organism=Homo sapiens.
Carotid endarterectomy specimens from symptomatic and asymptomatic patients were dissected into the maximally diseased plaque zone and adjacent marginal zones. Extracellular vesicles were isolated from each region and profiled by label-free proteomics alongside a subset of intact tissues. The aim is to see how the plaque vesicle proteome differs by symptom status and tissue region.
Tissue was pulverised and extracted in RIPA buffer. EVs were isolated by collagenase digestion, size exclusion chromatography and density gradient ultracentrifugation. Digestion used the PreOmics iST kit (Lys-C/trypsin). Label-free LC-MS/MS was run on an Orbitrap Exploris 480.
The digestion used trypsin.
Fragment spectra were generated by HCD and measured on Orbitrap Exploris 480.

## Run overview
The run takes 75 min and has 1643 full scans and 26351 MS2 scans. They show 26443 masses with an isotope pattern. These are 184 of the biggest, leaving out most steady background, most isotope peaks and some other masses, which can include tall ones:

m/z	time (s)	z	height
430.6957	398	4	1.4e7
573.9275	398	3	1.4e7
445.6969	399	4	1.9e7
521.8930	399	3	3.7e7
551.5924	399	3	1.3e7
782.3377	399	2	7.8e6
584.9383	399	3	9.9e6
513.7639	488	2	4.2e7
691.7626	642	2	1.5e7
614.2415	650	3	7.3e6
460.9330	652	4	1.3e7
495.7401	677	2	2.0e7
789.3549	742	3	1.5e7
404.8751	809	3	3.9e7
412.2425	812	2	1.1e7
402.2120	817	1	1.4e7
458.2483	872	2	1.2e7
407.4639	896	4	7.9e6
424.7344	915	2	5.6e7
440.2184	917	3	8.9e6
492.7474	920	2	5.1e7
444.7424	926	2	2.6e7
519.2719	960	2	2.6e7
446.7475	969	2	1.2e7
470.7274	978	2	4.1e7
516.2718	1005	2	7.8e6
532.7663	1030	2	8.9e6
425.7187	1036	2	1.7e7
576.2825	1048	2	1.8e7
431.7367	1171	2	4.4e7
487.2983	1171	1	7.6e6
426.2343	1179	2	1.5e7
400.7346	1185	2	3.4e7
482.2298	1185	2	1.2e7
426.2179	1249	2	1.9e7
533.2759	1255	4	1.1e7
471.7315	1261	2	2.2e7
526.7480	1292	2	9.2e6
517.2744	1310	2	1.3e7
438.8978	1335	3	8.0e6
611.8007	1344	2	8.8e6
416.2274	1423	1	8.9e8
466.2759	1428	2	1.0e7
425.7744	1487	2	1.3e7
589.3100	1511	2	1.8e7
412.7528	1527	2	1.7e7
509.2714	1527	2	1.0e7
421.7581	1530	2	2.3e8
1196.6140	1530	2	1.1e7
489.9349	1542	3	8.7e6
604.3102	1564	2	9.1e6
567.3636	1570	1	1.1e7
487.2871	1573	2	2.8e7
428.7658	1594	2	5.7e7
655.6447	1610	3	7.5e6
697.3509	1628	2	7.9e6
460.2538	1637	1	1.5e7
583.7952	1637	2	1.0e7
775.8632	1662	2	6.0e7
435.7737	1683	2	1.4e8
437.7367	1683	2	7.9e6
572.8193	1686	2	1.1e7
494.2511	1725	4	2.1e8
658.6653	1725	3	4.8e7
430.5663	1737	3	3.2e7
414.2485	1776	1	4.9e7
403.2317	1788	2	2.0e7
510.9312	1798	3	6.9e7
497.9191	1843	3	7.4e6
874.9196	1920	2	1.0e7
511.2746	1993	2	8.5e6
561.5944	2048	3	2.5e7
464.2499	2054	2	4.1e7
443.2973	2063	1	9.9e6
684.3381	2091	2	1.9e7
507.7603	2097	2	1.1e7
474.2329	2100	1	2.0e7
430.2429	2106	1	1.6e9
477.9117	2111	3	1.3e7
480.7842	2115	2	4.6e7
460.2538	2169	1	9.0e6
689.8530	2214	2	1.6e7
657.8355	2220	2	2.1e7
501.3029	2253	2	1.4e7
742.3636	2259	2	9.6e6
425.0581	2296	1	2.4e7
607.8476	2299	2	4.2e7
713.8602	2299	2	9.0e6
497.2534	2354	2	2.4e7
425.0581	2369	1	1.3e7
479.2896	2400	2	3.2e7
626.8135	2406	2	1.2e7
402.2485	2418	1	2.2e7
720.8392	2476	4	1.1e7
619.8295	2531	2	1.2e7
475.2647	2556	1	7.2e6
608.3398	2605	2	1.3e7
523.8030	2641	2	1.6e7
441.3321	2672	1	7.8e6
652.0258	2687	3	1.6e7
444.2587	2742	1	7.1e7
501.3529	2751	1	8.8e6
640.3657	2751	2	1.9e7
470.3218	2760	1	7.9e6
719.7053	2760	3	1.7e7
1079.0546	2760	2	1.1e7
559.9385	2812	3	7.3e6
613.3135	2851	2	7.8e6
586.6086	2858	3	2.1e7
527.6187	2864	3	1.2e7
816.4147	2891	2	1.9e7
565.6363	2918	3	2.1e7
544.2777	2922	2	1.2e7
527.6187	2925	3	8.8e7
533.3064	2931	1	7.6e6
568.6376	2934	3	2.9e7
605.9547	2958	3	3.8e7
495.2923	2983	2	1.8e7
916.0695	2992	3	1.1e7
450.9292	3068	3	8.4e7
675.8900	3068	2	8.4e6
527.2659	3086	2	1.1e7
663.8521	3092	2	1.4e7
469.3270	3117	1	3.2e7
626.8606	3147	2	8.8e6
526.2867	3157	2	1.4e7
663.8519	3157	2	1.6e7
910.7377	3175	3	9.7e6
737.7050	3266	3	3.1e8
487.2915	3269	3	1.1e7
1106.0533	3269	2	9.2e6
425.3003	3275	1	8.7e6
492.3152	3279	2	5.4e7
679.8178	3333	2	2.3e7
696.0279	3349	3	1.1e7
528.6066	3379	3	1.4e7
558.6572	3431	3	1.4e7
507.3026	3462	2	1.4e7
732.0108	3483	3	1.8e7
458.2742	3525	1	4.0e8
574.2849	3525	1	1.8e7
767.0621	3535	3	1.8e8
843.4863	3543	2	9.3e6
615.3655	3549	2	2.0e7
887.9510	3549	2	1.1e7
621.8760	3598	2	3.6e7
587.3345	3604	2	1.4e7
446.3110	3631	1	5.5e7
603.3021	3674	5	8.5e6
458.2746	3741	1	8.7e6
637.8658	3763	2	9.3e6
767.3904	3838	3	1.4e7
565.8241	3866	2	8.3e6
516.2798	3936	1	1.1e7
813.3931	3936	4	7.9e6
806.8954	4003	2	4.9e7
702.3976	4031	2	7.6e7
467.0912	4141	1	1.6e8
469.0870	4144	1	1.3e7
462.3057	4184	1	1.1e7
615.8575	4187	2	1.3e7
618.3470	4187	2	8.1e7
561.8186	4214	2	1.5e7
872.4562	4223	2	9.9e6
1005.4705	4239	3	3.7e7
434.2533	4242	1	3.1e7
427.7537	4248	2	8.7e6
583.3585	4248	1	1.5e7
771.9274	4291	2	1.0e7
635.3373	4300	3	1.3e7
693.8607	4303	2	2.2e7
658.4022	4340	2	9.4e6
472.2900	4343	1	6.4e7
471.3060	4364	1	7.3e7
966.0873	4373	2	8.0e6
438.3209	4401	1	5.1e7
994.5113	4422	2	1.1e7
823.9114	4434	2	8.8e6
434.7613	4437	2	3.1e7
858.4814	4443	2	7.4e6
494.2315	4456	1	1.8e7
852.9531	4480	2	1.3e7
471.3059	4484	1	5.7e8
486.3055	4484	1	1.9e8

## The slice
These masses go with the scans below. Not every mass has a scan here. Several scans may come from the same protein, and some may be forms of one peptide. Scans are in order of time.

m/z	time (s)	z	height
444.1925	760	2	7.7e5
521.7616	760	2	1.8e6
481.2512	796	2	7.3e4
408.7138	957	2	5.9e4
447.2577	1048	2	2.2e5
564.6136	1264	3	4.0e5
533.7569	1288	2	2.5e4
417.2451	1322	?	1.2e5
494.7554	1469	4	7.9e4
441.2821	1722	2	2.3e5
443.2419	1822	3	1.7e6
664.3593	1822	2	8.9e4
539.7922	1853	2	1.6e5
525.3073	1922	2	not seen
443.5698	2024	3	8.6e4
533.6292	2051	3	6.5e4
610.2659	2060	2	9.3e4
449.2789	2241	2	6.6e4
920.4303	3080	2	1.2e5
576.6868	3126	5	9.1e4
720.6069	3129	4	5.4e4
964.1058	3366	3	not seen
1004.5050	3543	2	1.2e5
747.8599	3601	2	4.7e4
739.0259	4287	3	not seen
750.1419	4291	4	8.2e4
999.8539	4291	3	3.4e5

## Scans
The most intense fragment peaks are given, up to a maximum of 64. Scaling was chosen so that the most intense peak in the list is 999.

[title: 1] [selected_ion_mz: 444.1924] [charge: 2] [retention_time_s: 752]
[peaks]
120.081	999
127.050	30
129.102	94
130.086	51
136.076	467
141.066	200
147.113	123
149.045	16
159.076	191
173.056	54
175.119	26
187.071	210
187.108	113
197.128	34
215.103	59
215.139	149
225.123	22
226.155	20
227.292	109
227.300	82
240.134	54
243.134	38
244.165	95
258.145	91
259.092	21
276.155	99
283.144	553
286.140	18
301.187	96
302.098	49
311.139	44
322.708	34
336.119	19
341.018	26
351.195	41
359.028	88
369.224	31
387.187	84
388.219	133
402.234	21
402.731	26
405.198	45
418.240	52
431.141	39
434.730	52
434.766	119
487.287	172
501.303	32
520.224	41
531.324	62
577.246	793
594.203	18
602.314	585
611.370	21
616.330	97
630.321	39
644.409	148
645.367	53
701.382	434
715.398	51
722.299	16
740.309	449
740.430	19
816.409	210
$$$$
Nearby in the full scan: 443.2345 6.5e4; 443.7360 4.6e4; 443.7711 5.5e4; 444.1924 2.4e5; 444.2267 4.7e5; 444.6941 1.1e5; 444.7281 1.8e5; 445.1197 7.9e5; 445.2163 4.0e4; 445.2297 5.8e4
Hits:
- FYGDEEK (99%)
Source protein: Calreticulin (CALR, P27797)
Matched peaks:
  147.113 y1
  276.155 y2
  405.198 y3
  520.224 y4
  577.246 y5
  740.309 y6
  311.139 b2
  129.102 y1-H2O
  130.086 y1-NH3
  258.145 y2-H2O
  387.187 y3-H2O
  722.299 y6-H2O
  283.144 a2
  173.056 int(GD)
  259.092 int(EE)
  302.098 int(GDE)
  336.119 int(YGD)
  431.141 int(GDEE)
  120.081 imm. F
  136.076 imm. Y

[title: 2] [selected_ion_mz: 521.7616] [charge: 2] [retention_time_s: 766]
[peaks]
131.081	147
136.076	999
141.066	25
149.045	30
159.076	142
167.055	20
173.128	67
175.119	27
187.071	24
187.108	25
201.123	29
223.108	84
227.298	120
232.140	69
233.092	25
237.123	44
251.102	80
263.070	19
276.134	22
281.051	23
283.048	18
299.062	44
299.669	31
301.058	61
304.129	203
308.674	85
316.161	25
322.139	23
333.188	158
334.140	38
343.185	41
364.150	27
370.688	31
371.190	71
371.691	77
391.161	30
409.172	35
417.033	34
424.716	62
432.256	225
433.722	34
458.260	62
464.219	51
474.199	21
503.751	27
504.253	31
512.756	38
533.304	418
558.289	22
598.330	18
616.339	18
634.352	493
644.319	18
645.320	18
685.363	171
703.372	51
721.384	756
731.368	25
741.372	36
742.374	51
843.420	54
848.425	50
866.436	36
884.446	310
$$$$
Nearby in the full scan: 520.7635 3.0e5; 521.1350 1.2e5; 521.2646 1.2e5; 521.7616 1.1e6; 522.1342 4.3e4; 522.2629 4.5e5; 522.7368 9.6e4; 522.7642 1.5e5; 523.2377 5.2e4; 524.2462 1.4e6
Hits:
- GTYSTTVTGR (99%)
Source protein: Apolipoprotein(a) (LPA, P08519)
Matched peaks:
  175.119 y1
  232.140 y2
  333.188 y3
  432.256 y4
  533.304 y5
  634.352 y6
  721.384 y7
  884.446 y8
  159.076 b2
  322.139 b3
  409.172 b4
  316.161 y3-NH3
  616.339 y6-H2O
  308.674 y6-H2O^2
  703.372 y7-H2O
  866.436 y8-H2O
  433.722 y8-H2O^2
  141.066 b2-H2O
  304.129 b3-H2O
  391.161 b4-H2O
  131.081 a2
  512.756 parent-H2O^2
  173.128 int(TV-CO)
  201.123 int(TV)
  223.108 int(YS-CO)
  233.092 int(YS-H2O)
  251.102 int(YS)
  136.076 imm. Y

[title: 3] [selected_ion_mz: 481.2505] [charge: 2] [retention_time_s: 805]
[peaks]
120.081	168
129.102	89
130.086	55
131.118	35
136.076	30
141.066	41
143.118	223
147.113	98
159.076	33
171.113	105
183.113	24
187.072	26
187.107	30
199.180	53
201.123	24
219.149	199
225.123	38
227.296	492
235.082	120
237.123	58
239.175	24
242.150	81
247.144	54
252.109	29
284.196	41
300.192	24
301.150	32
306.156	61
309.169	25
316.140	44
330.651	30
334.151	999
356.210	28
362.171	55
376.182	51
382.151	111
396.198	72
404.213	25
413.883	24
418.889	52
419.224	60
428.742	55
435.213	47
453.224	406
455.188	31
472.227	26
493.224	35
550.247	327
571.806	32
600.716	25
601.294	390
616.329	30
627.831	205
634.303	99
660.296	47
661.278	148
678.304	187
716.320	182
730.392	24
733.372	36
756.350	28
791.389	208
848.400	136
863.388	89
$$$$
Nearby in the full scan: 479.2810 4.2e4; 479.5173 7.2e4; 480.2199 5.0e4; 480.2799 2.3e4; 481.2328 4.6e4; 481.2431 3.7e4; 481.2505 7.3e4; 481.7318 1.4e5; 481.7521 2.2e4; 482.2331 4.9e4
Hits:
- GLLQGSSGDK (99%)
Source protein: Cell surface glycoprotein MUC18 (MCAM, P43121)
Matched peaks:
  147.113 y1
  493.224 y5
  550.247 y6
  678.304 y7
  791.389 y8
  396.198 y8^2
  171.113 b2
  284.196 b3
  129.102 y1-H2O
  130.086 y1-NH3
  301.150 y3-H2O
  660.296 y7-H2O
  661.278 y7-NH3
  330.651 y7-H2O^2
  143.118 a2

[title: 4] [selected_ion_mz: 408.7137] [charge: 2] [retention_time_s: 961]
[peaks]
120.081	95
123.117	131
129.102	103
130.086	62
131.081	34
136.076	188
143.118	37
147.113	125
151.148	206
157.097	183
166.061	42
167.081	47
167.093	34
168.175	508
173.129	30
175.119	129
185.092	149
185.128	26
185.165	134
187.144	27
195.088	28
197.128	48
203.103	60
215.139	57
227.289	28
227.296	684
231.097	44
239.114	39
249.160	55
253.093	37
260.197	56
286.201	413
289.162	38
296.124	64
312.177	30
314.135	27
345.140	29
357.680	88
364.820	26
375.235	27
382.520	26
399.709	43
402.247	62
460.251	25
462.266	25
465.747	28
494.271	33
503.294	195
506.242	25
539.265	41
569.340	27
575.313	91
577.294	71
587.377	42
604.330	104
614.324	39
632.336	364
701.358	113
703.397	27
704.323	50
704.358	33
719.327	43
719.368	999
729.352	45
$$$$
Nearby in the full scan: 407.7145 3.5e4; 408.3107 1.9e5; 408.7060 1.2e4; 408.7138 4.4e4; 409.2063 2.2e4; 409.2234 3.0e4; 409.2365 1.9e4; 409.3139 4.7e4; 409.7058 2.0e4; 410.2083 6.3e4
Hits:
- PSETLNR (99%)
Source protein: Transforming growth factor-beta-induced protein ig-h3 (TGFBI, Q15582)
Matched peaks:
  175.119 y1
  289.162 y2
  402.247 y3
  503.294 y4
  632.336 y5
  719.368 y6
  185.092 b2
  314.135 b3
  614.324 y5-H2O
  701.358 y6-H2O
  167.081 b2-H2O
  296.124 b3-H2O
  157.097 a2
  399.709 parent-H2O^2

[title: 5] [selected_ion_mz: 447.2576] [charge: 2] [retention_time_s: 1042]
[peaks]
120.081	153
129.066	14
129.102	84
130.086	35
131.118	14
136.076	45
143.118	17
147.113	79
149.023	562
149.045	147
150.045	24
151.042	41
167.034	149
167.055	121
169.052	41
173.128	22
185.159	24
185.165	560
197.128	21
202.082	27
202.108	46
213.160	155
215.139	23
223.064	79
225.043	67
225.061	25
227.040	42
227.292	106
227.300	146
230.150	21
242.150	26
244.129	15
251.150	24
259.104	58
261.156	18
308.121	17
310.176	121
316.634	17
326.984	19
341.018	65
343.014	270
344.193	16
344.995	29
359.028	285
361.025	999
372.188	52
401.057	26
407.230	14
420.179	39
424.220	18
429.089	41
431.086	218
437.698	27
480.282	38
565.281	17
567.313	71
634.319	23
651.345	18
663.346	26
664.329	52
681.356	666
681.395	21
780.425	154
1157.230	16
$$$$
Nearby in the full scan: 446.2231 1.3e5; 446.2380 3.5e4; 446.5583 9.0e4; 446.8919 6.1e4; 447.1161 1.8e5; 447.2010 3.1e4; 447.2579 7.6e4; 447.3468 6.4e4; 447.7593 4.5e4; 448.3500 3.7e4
Hits:
- LVNSGIYK (99%)
Source protein: Anoctamin-6 (ANO6, Q4KMQ2)
Matched peaks:
  147.113 y1
  310.176 y2
  480.282 y4
  567.313 y5
  681.356 y6
  780.425 y7
  213.160 b2
  129.102 y1-H2O
  130.086 y1-NH3
  663.346 y6-H2O
  664.329 y6-NH3
  185.165 a2
  259.104 int(NSG)
  372.188 int(NSGI)
  136.076 imm. Y

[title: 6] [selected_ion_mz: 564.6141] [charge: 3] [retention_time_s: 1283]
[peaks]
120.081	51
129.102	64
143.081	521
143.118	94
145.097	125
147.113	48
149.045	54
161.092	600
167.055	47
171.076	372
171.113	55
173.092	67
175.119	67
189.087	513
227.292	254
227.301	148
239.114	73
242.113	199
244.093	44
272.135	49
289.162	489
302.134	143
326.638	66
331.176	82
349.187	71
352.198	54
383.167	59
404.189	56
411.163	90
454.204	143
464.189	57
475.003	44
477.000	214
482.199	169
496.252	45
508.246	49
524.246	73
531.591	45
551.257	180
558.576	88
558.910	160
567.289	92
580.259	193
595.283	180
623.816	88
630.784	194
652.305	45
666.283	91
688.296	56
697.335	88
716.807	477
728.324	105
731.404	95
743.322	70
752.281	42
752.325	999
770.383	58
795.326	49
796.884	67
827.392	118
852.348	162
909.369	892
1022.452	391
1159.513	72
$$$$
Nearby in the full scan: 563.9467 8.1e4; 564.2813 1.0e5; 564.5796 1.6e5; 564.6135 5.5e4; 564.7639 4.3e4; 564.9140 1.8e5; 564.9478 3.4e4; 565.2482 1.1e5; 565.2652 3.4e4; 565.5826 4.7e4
Hits:
- VAQM(+15.99)TEDAVDAERLK (65%)
Source protein: Complement C3 (C3, P01024), if the peptide is right
Matched peaks:
  147.113 y1
  731.404 y6
  623.816 y11^2
  697.335 y12^2
  796.884 y14^2
  531.591 y14^3
  171.113 b2
  129.102 y1-H2O
  143.118 a2

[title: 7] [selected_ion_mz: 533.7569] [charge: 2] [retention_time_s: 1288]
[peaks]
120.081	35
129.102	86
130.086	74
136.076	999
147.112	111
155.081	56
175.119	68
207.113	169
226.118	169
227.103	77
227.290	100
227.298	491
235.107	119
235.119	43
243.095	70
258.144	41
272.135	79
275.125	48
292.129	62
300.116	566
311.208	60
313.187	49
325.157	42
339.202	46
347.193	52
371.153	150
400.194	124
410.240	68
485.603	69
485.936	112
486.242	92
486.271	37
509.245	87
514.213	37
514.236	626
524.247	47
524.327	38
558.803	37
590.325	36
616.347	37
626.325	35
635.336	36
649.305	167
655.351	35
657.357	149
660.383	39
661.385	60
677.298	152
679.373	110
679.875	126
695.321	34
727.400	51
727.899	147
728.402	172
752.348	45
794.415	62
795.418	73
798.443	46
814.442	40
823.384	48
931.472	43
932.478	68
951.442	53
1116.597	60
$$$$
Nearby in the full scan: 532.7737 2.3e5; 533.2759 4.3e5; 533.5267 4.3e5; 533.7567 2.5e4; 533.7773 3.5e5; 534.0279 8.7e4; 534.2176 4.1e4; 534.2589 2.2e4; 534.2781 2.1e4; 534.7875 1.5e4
Hits:
- GNTHVWGAQP (90%)
Source protein: Sushi domain-containing protein 2 (SUSD2, Q9UGT4)
Matched peaks:
  509.245 b5
  695.321 b6
  752.348 b7
  823.384 b8
  951.442 b9
  226.118 y2-H2O
  227.103 y2-NH3
Likely interfering peptide: RDQNYPGAIAIHHPNVAEK/4 at m/z 533.28, with y1 147.112, b2 272.135, y3 347.193, b3 400.194, b4 514.236, y6 657.357, b5 677.298, y7 794.415, y8 931.472

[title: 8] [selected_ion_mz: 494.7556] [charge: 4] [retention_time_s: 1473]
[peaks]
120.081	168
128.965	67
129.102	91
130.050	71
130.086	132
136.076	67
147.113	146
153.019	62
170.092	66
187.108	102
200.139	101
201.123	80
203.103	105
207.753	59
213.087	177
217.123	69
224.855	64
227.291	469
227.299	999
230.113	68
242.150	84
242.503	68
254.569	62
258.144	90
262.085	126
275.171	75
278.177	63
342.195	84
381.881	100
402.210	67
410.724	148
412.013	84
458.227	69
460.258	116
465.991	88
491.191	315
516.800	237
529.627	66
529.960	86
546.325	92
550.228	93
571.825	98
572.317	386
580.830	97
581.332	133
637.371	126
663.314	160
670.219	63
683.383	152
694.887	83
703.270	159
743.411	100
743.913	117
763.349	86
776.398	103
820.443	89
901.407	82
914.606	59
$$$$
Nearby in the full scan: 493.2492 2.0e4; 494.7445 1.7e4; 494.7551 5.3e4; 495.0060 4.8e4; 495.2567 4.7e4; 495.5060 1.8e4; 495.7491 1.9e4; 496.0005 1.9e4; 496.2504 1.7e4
Hits:
- NM(+15.99)QTPDIQLVHHSAIQK (99%)
Source protein: Epsilon-sarcoglycan (SGCE, O43556)
Matched peaks:
  147.113 y1
  275.171 y2
  546.325 y5
  683.383 y6
  342.195 y6^2
  820.443 y7
  410.724 y7^2
  460.258 y8^2
  516.800 y9^2
  580.830 y10^2
  637.371 y11^2
  694.887 y12^2
  743.411 y13^2
  529.627 y14^3
  572.317 y15^3
  262.085 b2
  491.191 b4
  703.270 b6
  129.102 y1-H2O
  130.086 y1-NH3
  258.144 y2-NH3
  402.210 y7-NH3^2
  571.825 y10-H2O^2
  529.960 y14^3+i
  581.332 y10^2+i
  743.913 y13^2+i

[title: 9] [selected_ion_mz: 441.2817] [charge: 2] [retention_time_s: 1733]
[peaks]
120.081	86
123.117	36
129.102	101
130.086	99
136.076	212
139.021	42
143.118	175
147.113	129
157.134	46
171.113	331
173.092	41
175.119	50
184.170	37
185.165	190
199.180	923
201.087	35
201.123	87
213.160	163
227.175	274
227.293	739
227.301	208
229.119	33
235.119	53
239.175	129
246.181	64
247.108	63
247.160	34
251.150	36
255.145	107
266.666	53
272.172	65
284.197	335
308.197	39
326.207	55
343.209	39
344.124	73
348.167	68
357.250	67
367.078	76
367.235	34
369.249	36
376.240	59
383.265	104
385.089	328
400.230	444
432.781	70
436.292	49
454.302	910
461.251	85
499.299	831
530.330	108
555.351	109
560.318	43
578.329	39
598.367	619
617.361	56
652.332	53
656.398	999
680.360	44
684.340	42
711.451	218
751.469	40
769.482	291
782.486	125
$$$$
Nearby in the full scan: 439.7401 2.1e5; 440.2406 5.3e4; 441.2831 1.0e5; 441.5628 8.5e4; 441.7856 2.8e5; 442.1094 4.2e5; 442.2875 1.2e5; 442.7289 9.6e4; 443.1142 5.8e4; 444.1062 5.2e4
Hits:
- VAIVVGAPR (99%)
Source protein: Integrin alpha-IIb (ITGA2B, P08514)
Matched peaks:
  175.119 y1
  272.172 y2
  343.209 y3
  400.230 y4
  499.299 y5
  598.367 y6
  711.451 y7
  782.486 y8
  171.113 b2
  284.197 b3
  383.265 b4
  255.145 y2-NH3
  143.118 a2
  369.249 int(IVVG)

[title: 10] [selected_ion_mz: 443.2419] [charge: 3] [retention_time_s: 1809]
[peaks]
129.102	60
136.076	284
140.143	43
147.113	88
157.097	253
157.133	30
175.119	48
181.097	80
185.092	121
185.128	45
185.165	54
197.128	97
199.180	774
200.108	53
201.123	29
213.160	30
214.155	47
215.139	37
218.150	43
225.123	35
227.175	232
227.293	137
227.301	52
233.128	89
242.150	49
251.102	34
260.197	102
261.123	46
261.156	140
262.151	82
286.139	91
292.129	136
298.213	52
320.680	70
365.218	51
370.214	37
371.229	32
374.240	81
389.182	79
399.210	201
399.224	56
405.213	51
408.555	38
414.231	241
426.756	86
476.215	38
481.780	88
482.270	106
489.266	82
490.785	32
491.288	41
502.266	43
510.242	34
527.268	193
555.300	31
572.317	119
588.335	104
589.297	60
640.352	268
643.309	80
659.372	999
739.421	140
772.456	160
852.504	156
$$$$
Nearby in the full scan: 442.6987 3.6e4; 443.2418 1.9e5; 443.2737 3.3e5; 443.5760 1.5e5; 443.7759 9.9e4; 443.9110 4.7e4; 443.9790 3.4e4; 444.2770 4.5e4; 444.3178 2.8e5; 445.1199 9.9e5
Hits:
- SPYQLVLQHSR (99%)
Source protein: Transforming growth factor-beta-induced protein ig-h3 (TGFBI, Q15582)
Matched peaks:
  175.119 y1
  262.151 y2
  399.210 y3
  200.108 y3^2
  527.268 y4
  640.352 y5
  320.680 y5^2
  739.421 y6
  370.214 y6^2
  852.504 y7
  426.756 y7^2
  490.785 y8^2
  572.317 y9^2
  414.231 y10^3
  185.092 b2
  476.215 b4
  589.297 b5
  510.242 y4-NH3
  481.780 y8-H2O^2
  482.270 y8-NH3^2
  157.097 a2
  389.182 int(PYQ)
  405.213 int(YQL)
  502.266 int(PYQL)
  136.076 imm. Y

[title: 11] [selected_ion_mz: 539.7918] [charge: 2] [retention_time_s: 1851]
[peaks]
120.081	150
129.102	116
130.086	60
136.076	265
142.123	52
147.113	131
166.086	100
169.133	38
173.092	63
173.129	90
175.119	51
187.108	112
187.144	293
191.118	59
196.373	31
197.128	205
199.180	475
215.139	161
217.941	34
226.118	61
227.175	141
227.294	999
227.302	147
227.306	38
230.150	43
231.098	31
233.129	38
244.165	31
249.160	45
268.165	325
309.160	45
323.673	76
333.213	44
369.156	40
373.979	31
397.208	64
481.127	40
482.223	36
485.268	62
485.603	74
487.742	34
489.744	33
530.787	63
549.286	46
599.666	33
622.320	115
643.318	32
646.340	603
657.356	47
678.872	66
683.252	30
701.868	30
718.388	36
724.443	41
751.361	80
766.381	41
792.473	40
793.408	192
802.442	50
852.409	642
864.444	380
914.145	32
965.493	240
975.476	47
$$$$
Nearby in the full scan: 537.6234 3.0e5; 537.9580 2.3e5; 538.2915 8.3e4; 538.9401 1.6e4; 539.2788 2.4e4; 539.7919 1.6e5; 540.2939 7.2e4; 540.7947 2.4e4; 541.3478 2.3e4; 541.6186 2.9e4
Hits:
- LTAFPSESVK (99%)
Source protein: Vascular cell adhesion protein 1 (VCAM1, P19320)
Matched peaks:
  147.113 y1
  333.213 y3
  549.286 y5
  646.340 y6
  323.673 y6^2
  793.408 y7
  397.208 y7^2
  864.444 y8
  965.493 y9
  215.139 b2
  129.102 y1-H2O
  130.086 y1-NH3
  197.128 b2-H2O
  268.165 b3-H2O
  187.144 a2
  530.787 parent-H2O^2
  120.081 imm. F

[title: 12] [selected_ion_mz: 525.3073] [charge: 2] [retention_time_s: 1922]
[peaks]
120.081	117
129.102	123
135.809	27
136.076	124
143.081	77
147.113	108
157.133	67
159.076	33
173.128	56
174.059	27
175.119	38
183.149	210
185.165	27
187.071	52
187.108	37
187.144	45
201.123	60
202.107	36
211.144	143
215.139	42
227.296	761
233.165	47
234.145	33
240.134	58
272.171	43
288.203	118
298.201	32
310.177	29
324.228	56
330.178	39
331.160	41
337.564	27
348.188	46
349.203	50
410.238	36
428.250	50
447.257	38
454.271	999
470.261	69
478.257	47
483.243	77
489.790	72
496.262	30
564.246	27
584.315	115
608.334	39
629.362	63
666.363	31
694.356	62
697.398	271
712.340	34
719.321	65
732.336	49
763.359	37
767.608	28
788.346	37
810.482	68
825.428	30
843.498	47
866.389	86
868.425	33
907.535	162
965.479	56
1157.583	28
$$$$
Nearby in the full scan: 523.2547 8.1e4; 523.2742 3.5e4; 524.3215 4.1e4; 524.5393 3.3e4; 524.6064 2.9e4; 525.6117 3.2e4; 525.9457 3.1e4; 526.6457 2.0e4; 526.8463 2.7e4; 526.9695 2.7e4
Hits:
- AAPILHVNSK (99%)
Source protein: Glutathione hydrolase 5 proenzyme (GGT5, P36269)
Matched peaks:
  147.113 y1
  234.145 y2
  348.188 y3
  447.257 y4
  584.315 y5
  697.398 y6
  349.203 y6^2
  810.482 y7
  907.535 y8
  454.271 y8^2
  489.790 y9^2
  143.081 b2
  240.134 b3
  129.102 y1-H2O
  330.178 y3-H2O
  331.160 y3-NH3
  324.228 int(PIL)

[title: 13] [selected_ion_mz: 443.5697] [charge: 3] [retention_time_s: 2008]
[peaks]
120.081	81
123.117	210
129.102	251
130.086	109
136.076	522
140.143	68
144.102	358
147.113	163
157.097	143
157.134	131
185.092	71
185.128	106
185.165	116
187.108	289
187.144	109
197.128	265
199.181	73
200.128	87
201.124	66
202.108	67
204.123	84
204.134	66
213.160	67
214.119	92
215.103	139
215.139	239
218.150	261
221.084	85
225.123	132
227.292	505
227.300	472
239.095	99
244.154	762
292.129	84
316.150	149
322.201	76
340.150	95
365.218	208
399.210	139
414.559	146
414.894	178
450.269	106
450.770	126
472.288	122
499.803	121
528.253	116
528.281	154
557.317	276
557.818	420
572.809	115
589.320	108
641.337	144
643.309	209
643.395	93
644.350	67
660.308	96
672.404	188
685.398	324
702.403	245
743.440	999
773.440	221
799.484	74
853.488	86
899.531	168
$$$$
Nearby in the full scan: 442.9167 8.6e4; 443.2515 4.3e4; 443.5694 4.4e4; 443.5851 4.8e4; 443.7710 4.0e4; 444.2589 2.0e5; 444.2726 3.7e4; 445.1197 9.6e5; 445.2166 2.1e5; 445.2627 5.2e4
Against scan 10, the neutral mass is about 0.98 Da heavier. The peaks in common include scan 10's b2 and y3. Shifted by that mass, divided by the ion's charge: scan 10's y4 to 528.253, y5 to 641.337, y7 to 853.488, y9^2 to 572.809, y10^3 to 414.559.
Hits:
- SPYQLVLQ(+0.98)HSR (70%)
Source protein: Transforming growth factor-beta-induced protein ig-h3 (TGFBI, Q15582), if the peptide is right
Matched peaks:
  399.210 y3
  528.253 y4
  641.337 y5
  853.488 y7
  572.809 y9^2
  414.559 y10^3
  185.092 b2
  157.097 a2
  136.076 imm. Y
  414.894 y10^3+i

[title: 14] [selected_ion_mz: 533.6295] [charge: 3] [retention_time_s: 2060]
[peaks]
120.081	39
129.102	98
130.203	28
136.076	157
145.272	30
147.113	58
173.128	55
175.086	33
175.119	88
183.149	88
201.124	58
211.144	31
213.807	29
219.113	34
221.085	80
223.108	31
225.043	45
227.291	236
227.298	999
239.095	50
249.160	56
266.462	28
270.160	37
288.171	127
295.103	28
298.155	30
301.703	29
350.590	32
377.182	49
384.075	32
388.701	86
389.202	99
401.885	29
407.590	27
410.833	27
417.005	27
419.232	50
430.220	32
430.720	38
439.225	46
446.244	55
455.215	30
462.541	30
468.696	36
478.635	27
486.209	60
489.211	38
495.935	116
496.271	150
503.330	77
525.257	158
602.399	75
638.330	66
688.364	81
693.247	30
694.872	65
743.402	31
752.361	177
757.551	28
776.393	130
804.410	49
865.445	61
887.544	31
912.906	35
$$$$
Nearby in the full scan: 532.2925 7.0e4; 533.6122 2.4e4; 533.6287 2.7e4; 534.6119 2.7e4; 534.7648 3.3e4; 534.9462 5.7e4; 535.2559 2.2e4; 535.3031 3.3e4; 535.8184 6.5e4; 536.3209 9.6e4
Hits:
- IPIEDGSGEVVLSRK (90%)
Source protein: Complement C3 (C3, P01024)
Matched peaks:
  147.113 y1
  503.330 y4
  602.399 y5
  301.703 y5^2
  638.330 y12^2
  694.872 y13^2
  743.402 y14^2
  495.935 y14^3
  211.144 b2
  129.102 y1-H2O
  183.149 a2
  496.271 y14^3+i

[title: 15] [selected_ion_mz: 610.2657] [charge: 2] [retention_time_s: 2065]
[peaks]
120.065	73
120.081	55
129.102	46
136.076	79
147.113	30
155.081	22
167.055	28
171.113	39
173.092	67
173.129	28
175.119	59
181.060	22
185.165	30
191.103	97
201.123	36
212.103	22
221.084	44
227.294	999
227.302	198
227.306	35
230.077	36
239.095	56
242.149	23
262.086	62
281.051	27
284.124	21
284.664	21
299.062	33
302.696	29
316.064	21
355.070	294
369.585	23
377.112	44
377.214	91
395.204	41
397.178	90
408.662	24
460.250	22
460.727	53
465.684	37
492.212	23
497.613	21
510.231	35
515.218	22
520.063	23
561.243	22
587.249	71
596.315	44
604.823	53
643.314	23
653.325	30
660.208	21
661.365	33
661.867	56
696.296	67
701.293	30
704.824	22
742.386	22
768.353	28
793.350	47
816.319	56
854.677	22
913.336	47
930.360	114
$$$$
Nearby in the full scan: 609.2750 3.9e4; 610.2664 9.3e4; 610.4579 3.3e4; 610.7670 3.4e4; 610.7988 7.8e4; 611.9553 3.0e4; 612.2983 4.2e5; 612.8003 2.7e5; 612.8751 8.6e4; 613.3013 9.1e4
Hits:
- NM(+15.99)DPLNDNVAT (99%)
Source protein: Myosin-10 (MYH10, P35580)
Matched peaks:
  120.065 y1
  191.103 y2
  262.086 b2
  377.112 b3
  587.249 b5
  701.293 b6
  816.319 b7
  930.360 b8
  173.092 y2-H2O
  913.336 b8-NH3

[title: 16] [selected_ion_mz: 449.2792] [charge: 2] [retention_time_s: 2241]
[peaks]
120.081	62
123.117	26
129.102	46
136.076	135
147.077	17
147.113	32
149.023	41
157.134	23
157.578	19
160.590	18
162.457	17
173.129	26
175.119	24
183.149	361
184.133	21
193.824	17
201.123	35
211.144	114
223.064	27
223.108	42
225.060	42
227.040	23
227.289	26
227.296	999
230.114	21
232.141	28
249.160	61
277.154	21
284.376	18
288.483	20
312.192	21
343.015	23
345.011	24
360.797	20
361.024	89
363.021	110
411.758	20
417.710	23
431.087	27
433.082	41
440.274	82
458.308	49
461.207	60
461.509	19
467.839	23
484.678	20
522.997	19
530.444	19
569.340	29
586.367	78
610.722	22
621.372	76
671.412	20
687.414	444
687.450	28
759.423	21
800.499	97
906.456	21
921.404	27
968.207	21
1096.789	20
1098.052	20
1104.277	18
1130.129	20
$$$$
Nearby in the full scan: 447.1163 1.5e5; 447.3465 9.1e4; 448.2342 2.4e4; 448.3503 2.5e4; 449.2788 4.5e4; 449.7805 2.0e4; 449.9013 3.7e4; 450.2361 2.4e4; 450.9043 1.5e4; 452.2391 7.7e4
Hits:
- PITQLLGR (99%)
Source protein: Integrin alpha-M (ITGAM, P11215)
Matched peaks:
  175.119 y1
  232.141 y2
  458.308 y4
  586.367 y5
  687.414 y6
  800.499 y7
  211.144 b2
  312.192 b3
  569.340 y5-NH3
  183.149 a2
  440.274 parent-H2O^2

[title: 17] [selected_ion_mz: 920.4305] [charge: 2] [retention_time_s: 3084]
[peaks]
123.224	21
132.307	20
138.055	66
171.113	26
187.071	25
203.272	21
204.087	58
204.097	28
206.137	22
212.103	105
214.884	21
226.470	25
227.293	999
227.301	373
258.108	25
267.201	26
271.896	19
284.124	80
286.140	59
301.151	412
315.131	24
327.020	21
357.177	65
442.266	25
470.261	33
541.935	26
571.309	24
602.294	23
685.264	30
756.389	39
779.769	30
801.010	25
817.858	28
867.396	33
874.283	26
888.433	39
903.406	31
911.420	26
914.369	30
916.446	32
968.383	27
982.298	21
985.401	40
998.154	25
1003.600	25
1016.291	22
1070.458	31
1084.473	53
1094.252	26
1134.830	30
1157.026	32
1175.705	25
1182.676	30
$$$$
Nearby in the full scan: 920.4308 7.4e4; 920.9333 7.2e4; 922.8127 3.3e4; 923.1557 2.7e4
Hits:
- VADALTNAVAHVDDM(+15.99)PNA (90%)
- VADALTNAVAH(+15.99)VDDMPNA (5%)
Source protein: Hemoglobin subunit alpha (HBA1, P69905) (or a close relative)
Matched peaks, taking the likeliest candidate:
  204.097 y2
  301.151 y3
  914.369 y8
  985.401 y9
  1084.473 y10
  171.113 b2
  286.140 b3
  357.177 b4
  470.261 b5
  571.309 b6
  756.389 b8
  187.071 y2-NH3
  284.124 y3-NH3
  968.383 y9-NH3
  867.396 b17-NH3^2
  442.266 a5
  888.433 parent-CH4SO^2
  911.420 parent-H2O^2
  258.108 int(ADA)

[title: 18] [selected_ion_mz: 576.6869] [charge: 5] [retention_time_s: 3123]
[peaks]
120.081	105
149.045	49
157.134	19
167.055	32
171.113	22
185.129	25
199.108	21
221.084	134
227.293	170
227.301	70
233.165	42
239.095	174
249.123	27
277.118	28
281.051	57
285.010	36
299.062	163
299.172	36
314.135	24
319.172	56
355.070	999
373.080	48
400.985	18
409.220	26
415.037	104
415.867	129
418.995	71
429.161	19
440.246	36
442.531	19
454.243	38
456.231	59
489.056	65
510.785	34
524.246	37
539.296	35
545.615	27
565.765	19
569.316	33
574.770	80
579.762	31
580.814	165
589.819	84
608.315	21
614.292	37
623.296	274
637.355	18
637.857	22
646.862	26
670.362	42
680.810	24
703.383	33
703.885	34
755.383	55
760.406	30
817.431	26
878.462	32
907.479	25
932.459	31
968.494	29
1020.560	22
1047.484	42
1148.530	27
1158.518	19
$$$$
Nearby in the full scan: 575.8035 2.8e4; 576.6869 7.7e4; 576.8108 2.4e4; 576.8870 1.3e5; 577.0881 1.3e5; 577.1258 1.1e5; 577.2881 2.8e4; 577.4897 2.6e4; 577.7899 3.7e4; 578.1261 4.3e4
Hits:
- FLTHTHGLLGTLNNDPTDDFTLHSGR (99%)
Source protein: Sushi domain-containing protein 2 (SUSD2, Q9UGT4)
Matched peaks:
  319.172 y3
  456.231 y4
  569.316 y5
  670.362 y6
  817.431 y7
  409.220 y7^2
  932.459 y8
  1047.484 y9
  524.246 y9^2
  1148.530 y10
  574.770 y10^2
  623.296 y11^2
  415.867 y11^3
  680.810 y12^2
  907.479 b8
  454.243 b8^2
  1020.560 b9
  510.785 b9^2
  539.296 b10^2
  589.819 b11^2
  703.383 b13^2
  760.406 b14^2
  545.615 b15^3
  565.765 y10-H2O^2
  614.292 y11-H2O^2
  580.814 b11-H2O^2
  637.355 b12-H2O^2
  233.165 a2
  314.135 int(DPT)
  429.161 int(DPTD)
  120.081 imm. F
  637.857 b12-H2O^2+i
  703.885 b13^2+i

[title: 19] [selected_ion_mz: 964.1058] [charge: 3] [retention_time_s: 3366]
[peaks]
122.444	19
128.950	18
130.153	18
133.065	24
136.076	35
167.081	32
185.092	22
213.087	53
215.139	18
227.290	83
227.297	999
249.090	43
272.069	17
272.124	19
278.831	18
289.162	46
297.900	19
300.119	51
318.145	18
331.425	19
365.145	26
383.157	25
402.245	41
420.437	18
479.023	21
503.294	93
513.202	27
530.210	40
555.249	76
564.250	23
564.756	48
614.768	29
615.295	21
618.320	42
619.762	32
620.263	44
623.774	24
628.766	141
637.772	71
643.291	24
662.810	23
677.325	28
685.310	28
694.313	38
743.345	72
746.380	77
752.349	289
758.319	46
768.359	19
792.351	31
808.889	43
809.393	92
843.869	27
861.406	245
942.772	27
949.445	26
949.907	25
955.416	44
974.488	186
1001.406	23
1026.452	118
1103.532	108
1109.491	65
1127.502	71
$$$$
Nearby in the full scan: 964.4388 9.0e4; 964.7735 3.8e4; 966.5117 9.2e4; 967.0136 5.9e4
Hits: none found

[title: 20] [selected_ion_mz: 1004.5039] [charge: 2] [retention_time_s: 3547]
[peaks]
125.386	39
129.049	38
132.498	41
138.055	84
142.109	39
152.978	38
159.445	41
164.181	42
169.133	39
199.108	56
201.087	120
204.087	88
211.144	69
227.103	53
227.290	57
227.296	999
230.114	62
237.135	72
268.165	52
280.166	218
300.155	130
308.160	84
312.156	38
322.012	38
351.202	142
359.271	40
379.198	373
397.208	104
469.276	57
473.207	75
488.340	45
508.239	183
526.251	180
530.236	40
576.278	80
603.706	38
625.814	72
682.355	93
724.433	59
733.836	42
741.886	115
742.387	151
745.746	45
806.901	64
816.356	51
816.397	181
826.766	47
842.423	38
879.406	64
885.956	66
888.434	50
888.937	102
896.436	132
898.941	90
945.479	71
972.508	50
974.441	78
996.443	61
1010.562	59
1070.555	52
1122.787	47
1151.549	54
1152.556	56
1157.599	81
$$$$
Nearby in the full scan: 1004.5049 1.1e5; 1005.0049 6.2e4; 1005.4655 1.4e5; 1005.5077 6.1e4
Hits:
- EPVAEPDIM(+15.99)ATNGVVHVIT (90%)
Source protein: Transforming growth factor-beta-induced protein ig-h3 (TGFBI, Q15582)
Matched peaks:
  469.276 y4
  724.433 y7
  1010.562 y10
  1157.599 y11
  741.886 y14^2
  227.103 b2
  397.208 b4
  526.251 b5
  888.434 b17^2
  308.160 b3-H2O
  379.198 b4-H2O
  508.239 b5-H2O
  199.108 a2
  972.508 parent-CH4SO^2
  268.165 int(PVA)
  300.155 int(VAE)
  473.207 int(PDIM(+15.99))
  742.387 y14^2+i
  888.937 b17^2+i

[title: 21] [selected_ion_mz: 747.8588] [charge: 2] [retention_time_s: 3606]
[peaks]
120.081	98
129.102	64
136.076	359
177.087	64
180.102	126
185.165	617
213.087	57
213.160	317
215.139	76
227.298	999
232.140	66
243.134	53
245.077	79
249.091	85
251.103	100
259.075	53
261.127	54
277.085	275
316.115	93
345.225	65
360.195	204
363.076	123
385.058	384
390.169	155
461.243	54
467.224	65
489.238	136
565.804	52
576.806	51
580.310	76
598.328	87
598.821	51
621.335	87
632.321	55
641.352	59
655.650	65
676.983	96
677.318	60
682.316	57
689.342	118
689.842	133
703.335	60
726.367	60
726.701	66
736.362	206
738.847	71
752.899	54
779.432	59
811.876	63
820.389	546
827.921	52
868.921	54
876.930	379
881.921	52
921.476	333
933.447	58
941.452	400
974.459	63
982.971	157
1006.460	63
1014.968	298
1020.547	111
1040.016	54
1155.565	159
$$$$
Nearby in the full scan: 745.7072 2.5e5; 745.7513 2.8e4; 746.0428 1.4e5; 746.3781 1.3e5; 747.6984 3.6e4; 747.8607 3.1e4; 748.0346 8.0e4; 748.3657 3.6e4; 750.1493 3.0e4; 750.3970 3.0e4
Hits:
- ELSHLPSLYDYSA (65%)
Source protein: Complement component C7 (C7, P10643), if the peptide is right
Matched peaks:
  177.087 y2
  243.134 b2
  467.224 b4
  580.310 b5
  1155.565 b10
  703.335 b12^2
  215.139 a2
  738.847 parent-H2O^2
  136.076 imm. Y

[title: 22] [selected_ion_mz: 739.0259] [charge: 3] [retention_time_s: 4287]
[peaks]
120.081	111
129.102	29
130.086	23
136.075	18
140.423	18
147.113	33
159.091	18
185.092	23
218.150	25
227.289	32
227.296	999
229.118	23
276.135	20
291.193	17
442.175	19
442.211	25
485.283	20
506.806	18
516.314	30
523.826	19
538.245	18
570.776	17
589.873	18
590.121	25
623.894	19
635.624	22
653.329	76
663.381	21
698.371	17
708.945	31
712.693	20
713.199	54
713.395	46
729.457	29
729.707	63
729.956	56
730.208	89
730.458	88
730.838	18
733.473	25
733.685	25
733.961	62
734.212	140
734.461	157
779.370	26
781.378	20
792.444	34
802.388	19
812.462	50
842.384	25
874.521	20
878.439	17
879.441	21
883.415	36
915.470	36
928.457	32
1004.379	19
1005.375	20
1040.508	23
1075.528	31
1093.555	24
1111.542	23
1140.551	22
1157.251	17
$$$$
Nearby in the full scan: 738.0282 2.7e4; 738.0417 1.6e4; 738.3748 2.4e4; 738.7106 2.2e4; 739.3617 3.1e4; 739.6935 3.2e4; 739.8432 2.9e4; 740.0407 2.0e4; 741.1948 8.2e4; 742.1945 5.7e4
Hits:
- M(+15.99)SAQTHGLLGQFFQPFDFK (90%)
Source protein: Inter-alpha-trypsin inhibitor heavy chain H3 (ITIH3, Q06033)
Matched peaks:
  147.113 y1
  653.329 y5
  928.457 y7
  1075.528 y8
  842.384 b8
  1140.551 b11
  570.776 b11^2
  129.102 y1-H2O
  130.086 y1-NH3
  120.081 imm. F

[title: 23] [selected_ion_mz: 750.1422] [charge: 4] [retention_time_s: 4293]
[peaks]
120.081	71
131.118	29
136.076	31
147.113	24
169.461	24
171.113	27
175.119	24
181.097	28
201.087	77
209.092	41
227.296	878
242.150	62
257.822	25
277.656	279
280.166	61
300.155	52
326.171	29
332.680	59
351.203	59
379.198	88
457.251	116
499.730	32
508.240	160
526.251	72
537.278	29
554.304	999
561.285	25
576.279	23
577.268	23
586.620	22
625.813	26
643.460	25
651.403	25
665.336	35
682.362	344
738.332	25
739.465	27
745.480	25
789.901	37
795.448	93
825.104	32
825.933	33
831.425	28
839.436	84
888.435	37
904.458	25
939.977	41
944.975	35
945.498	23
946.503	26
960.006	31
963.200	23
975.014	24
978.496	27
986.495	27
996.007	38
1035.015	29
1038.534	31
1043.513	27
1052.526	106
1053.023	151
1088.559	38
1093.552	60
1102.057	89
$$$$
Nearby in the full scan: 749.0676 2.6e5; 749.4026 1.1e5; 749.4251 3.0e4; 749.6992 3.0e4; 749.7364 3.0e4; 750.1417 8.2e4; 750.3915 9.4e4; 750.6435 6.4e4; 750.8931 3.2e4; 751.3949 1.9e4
Hits:
- EPVAEPDIM(+15.99)ATNGVVHVITNVLQPPANR (90%)
Source protein: Transforming growth factor-beta-induced protein ig-h3 (TGFBI, Q15582)
Matched peaks:
  175.119 y1
  457.251 y4
  554.304 y5
  277.656 y5^2
  682.362 y6
  795.448 y7
  326.171 b3
  526.251 b5
  738.332 b7
  888.435 b17^2
  944.975 b18^2
  1052.526 b20^2
  1102.057 b21^2
  537.278 y5-NH3
  665.336 y6-NH3
  209.092 b2-H2O
  379.198 b4-H2O
  508.240 b5-H2O
  986.495 b19-H2O^2
  1043.513 b20-H2O^2
  1093.552 b21-NH3^2
  171.113 int(VA)
  201.087 int(AE)
  242.150 int(LQ)
  300.155 int(VAE)
  1053.023 b20^2+i

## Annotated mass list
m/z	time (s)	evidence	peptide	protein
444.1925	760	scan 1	FYGDEEK	CALR
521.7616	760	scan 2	GTYSTTVTGR	LPA
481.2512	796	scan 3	GLLQGSSGDK	MCAM
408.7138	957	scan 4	PSETLNR	TGFBI
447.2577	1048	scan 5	LVNSGIYK	ANO6
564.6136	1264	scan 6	VAQM(+15.99)TEDAVDAERLK (uncertain)	C3, if the peptide is right
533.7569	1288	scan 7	GNTHVWGAQP	SUSD2
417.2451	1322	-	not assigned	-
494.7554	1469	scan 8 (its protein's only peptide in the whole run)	NM(+15.99)QTPDIQLVHHSAIQK	SGCE (rests on one peptide)
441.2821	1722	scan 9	VAIVVGAPR	ITGA2B
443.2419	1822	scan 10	SPYQLVLQHSR	TGFBI
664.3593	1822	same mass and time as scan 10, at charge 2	SPYQLVLQHSR	TGFBI
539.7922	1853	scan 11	LTAFPSESVK	VCAM1
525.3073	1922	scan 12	AAPILHVNSK	GGT5
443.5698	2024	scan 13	SPYQLVLQ(+0.98)HSR (uncertain)	TGFBI, if the peptide is right
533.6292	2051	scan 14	IPIEDGSGEVVLSRK	C3
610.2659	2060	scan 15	NM(+15.99)DPLNDNVAT	MYH10
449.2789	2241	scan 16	PITQLLGR	ITGAM
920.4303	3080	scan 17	VADALTNAVAHVDDM(+15.99)PNA (site uncertain)	HBA1 (or a close relative)
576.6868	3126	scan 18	FLTHTHGLLGTLNNDPTDDFTLHSGR	SUSD2
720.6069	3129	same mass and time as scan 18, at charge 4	FLTHTHGLLGTLNNDPTDDFTLHSGR	SUSD2
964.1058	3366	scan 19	not assigned	-
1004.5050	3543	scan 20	EPVAEPDIM(+15.99)ATNGVVHVIT	TGFBI
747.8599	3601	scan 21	ELSHLPSLYDYSA (uncertain)	C7, if the peptide is right
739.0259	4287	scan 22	M(+15.99)SAQTHGLLGQFFQPFDFK	ITIH3
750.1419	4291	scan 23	EPVAEPDIM(+15.99)ATNGVVHVITNVLQPPANR	TGFBI
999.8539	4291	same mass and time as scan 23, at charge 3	EPVAEPDIM(+15.99)ATNGVVHVITNVLQPPANR	TGFBI

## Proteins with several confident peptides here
- Scans 4, 10, 20 and 23: 4 peptides of Transforming growth factor-beta-induced protein ig-h3 (TGFBI, Q15582). These scans cover residues 28-38, 289-295 and 611-638 of its 683 residues. Scan 13 may belong here too.
- Scans 7 and 18: 2 peptides of Sushi domain-containing protein 2 (SUSD2, Q9UGT4). These scans cover residues 588-613 and 813-822 of its 822 residues.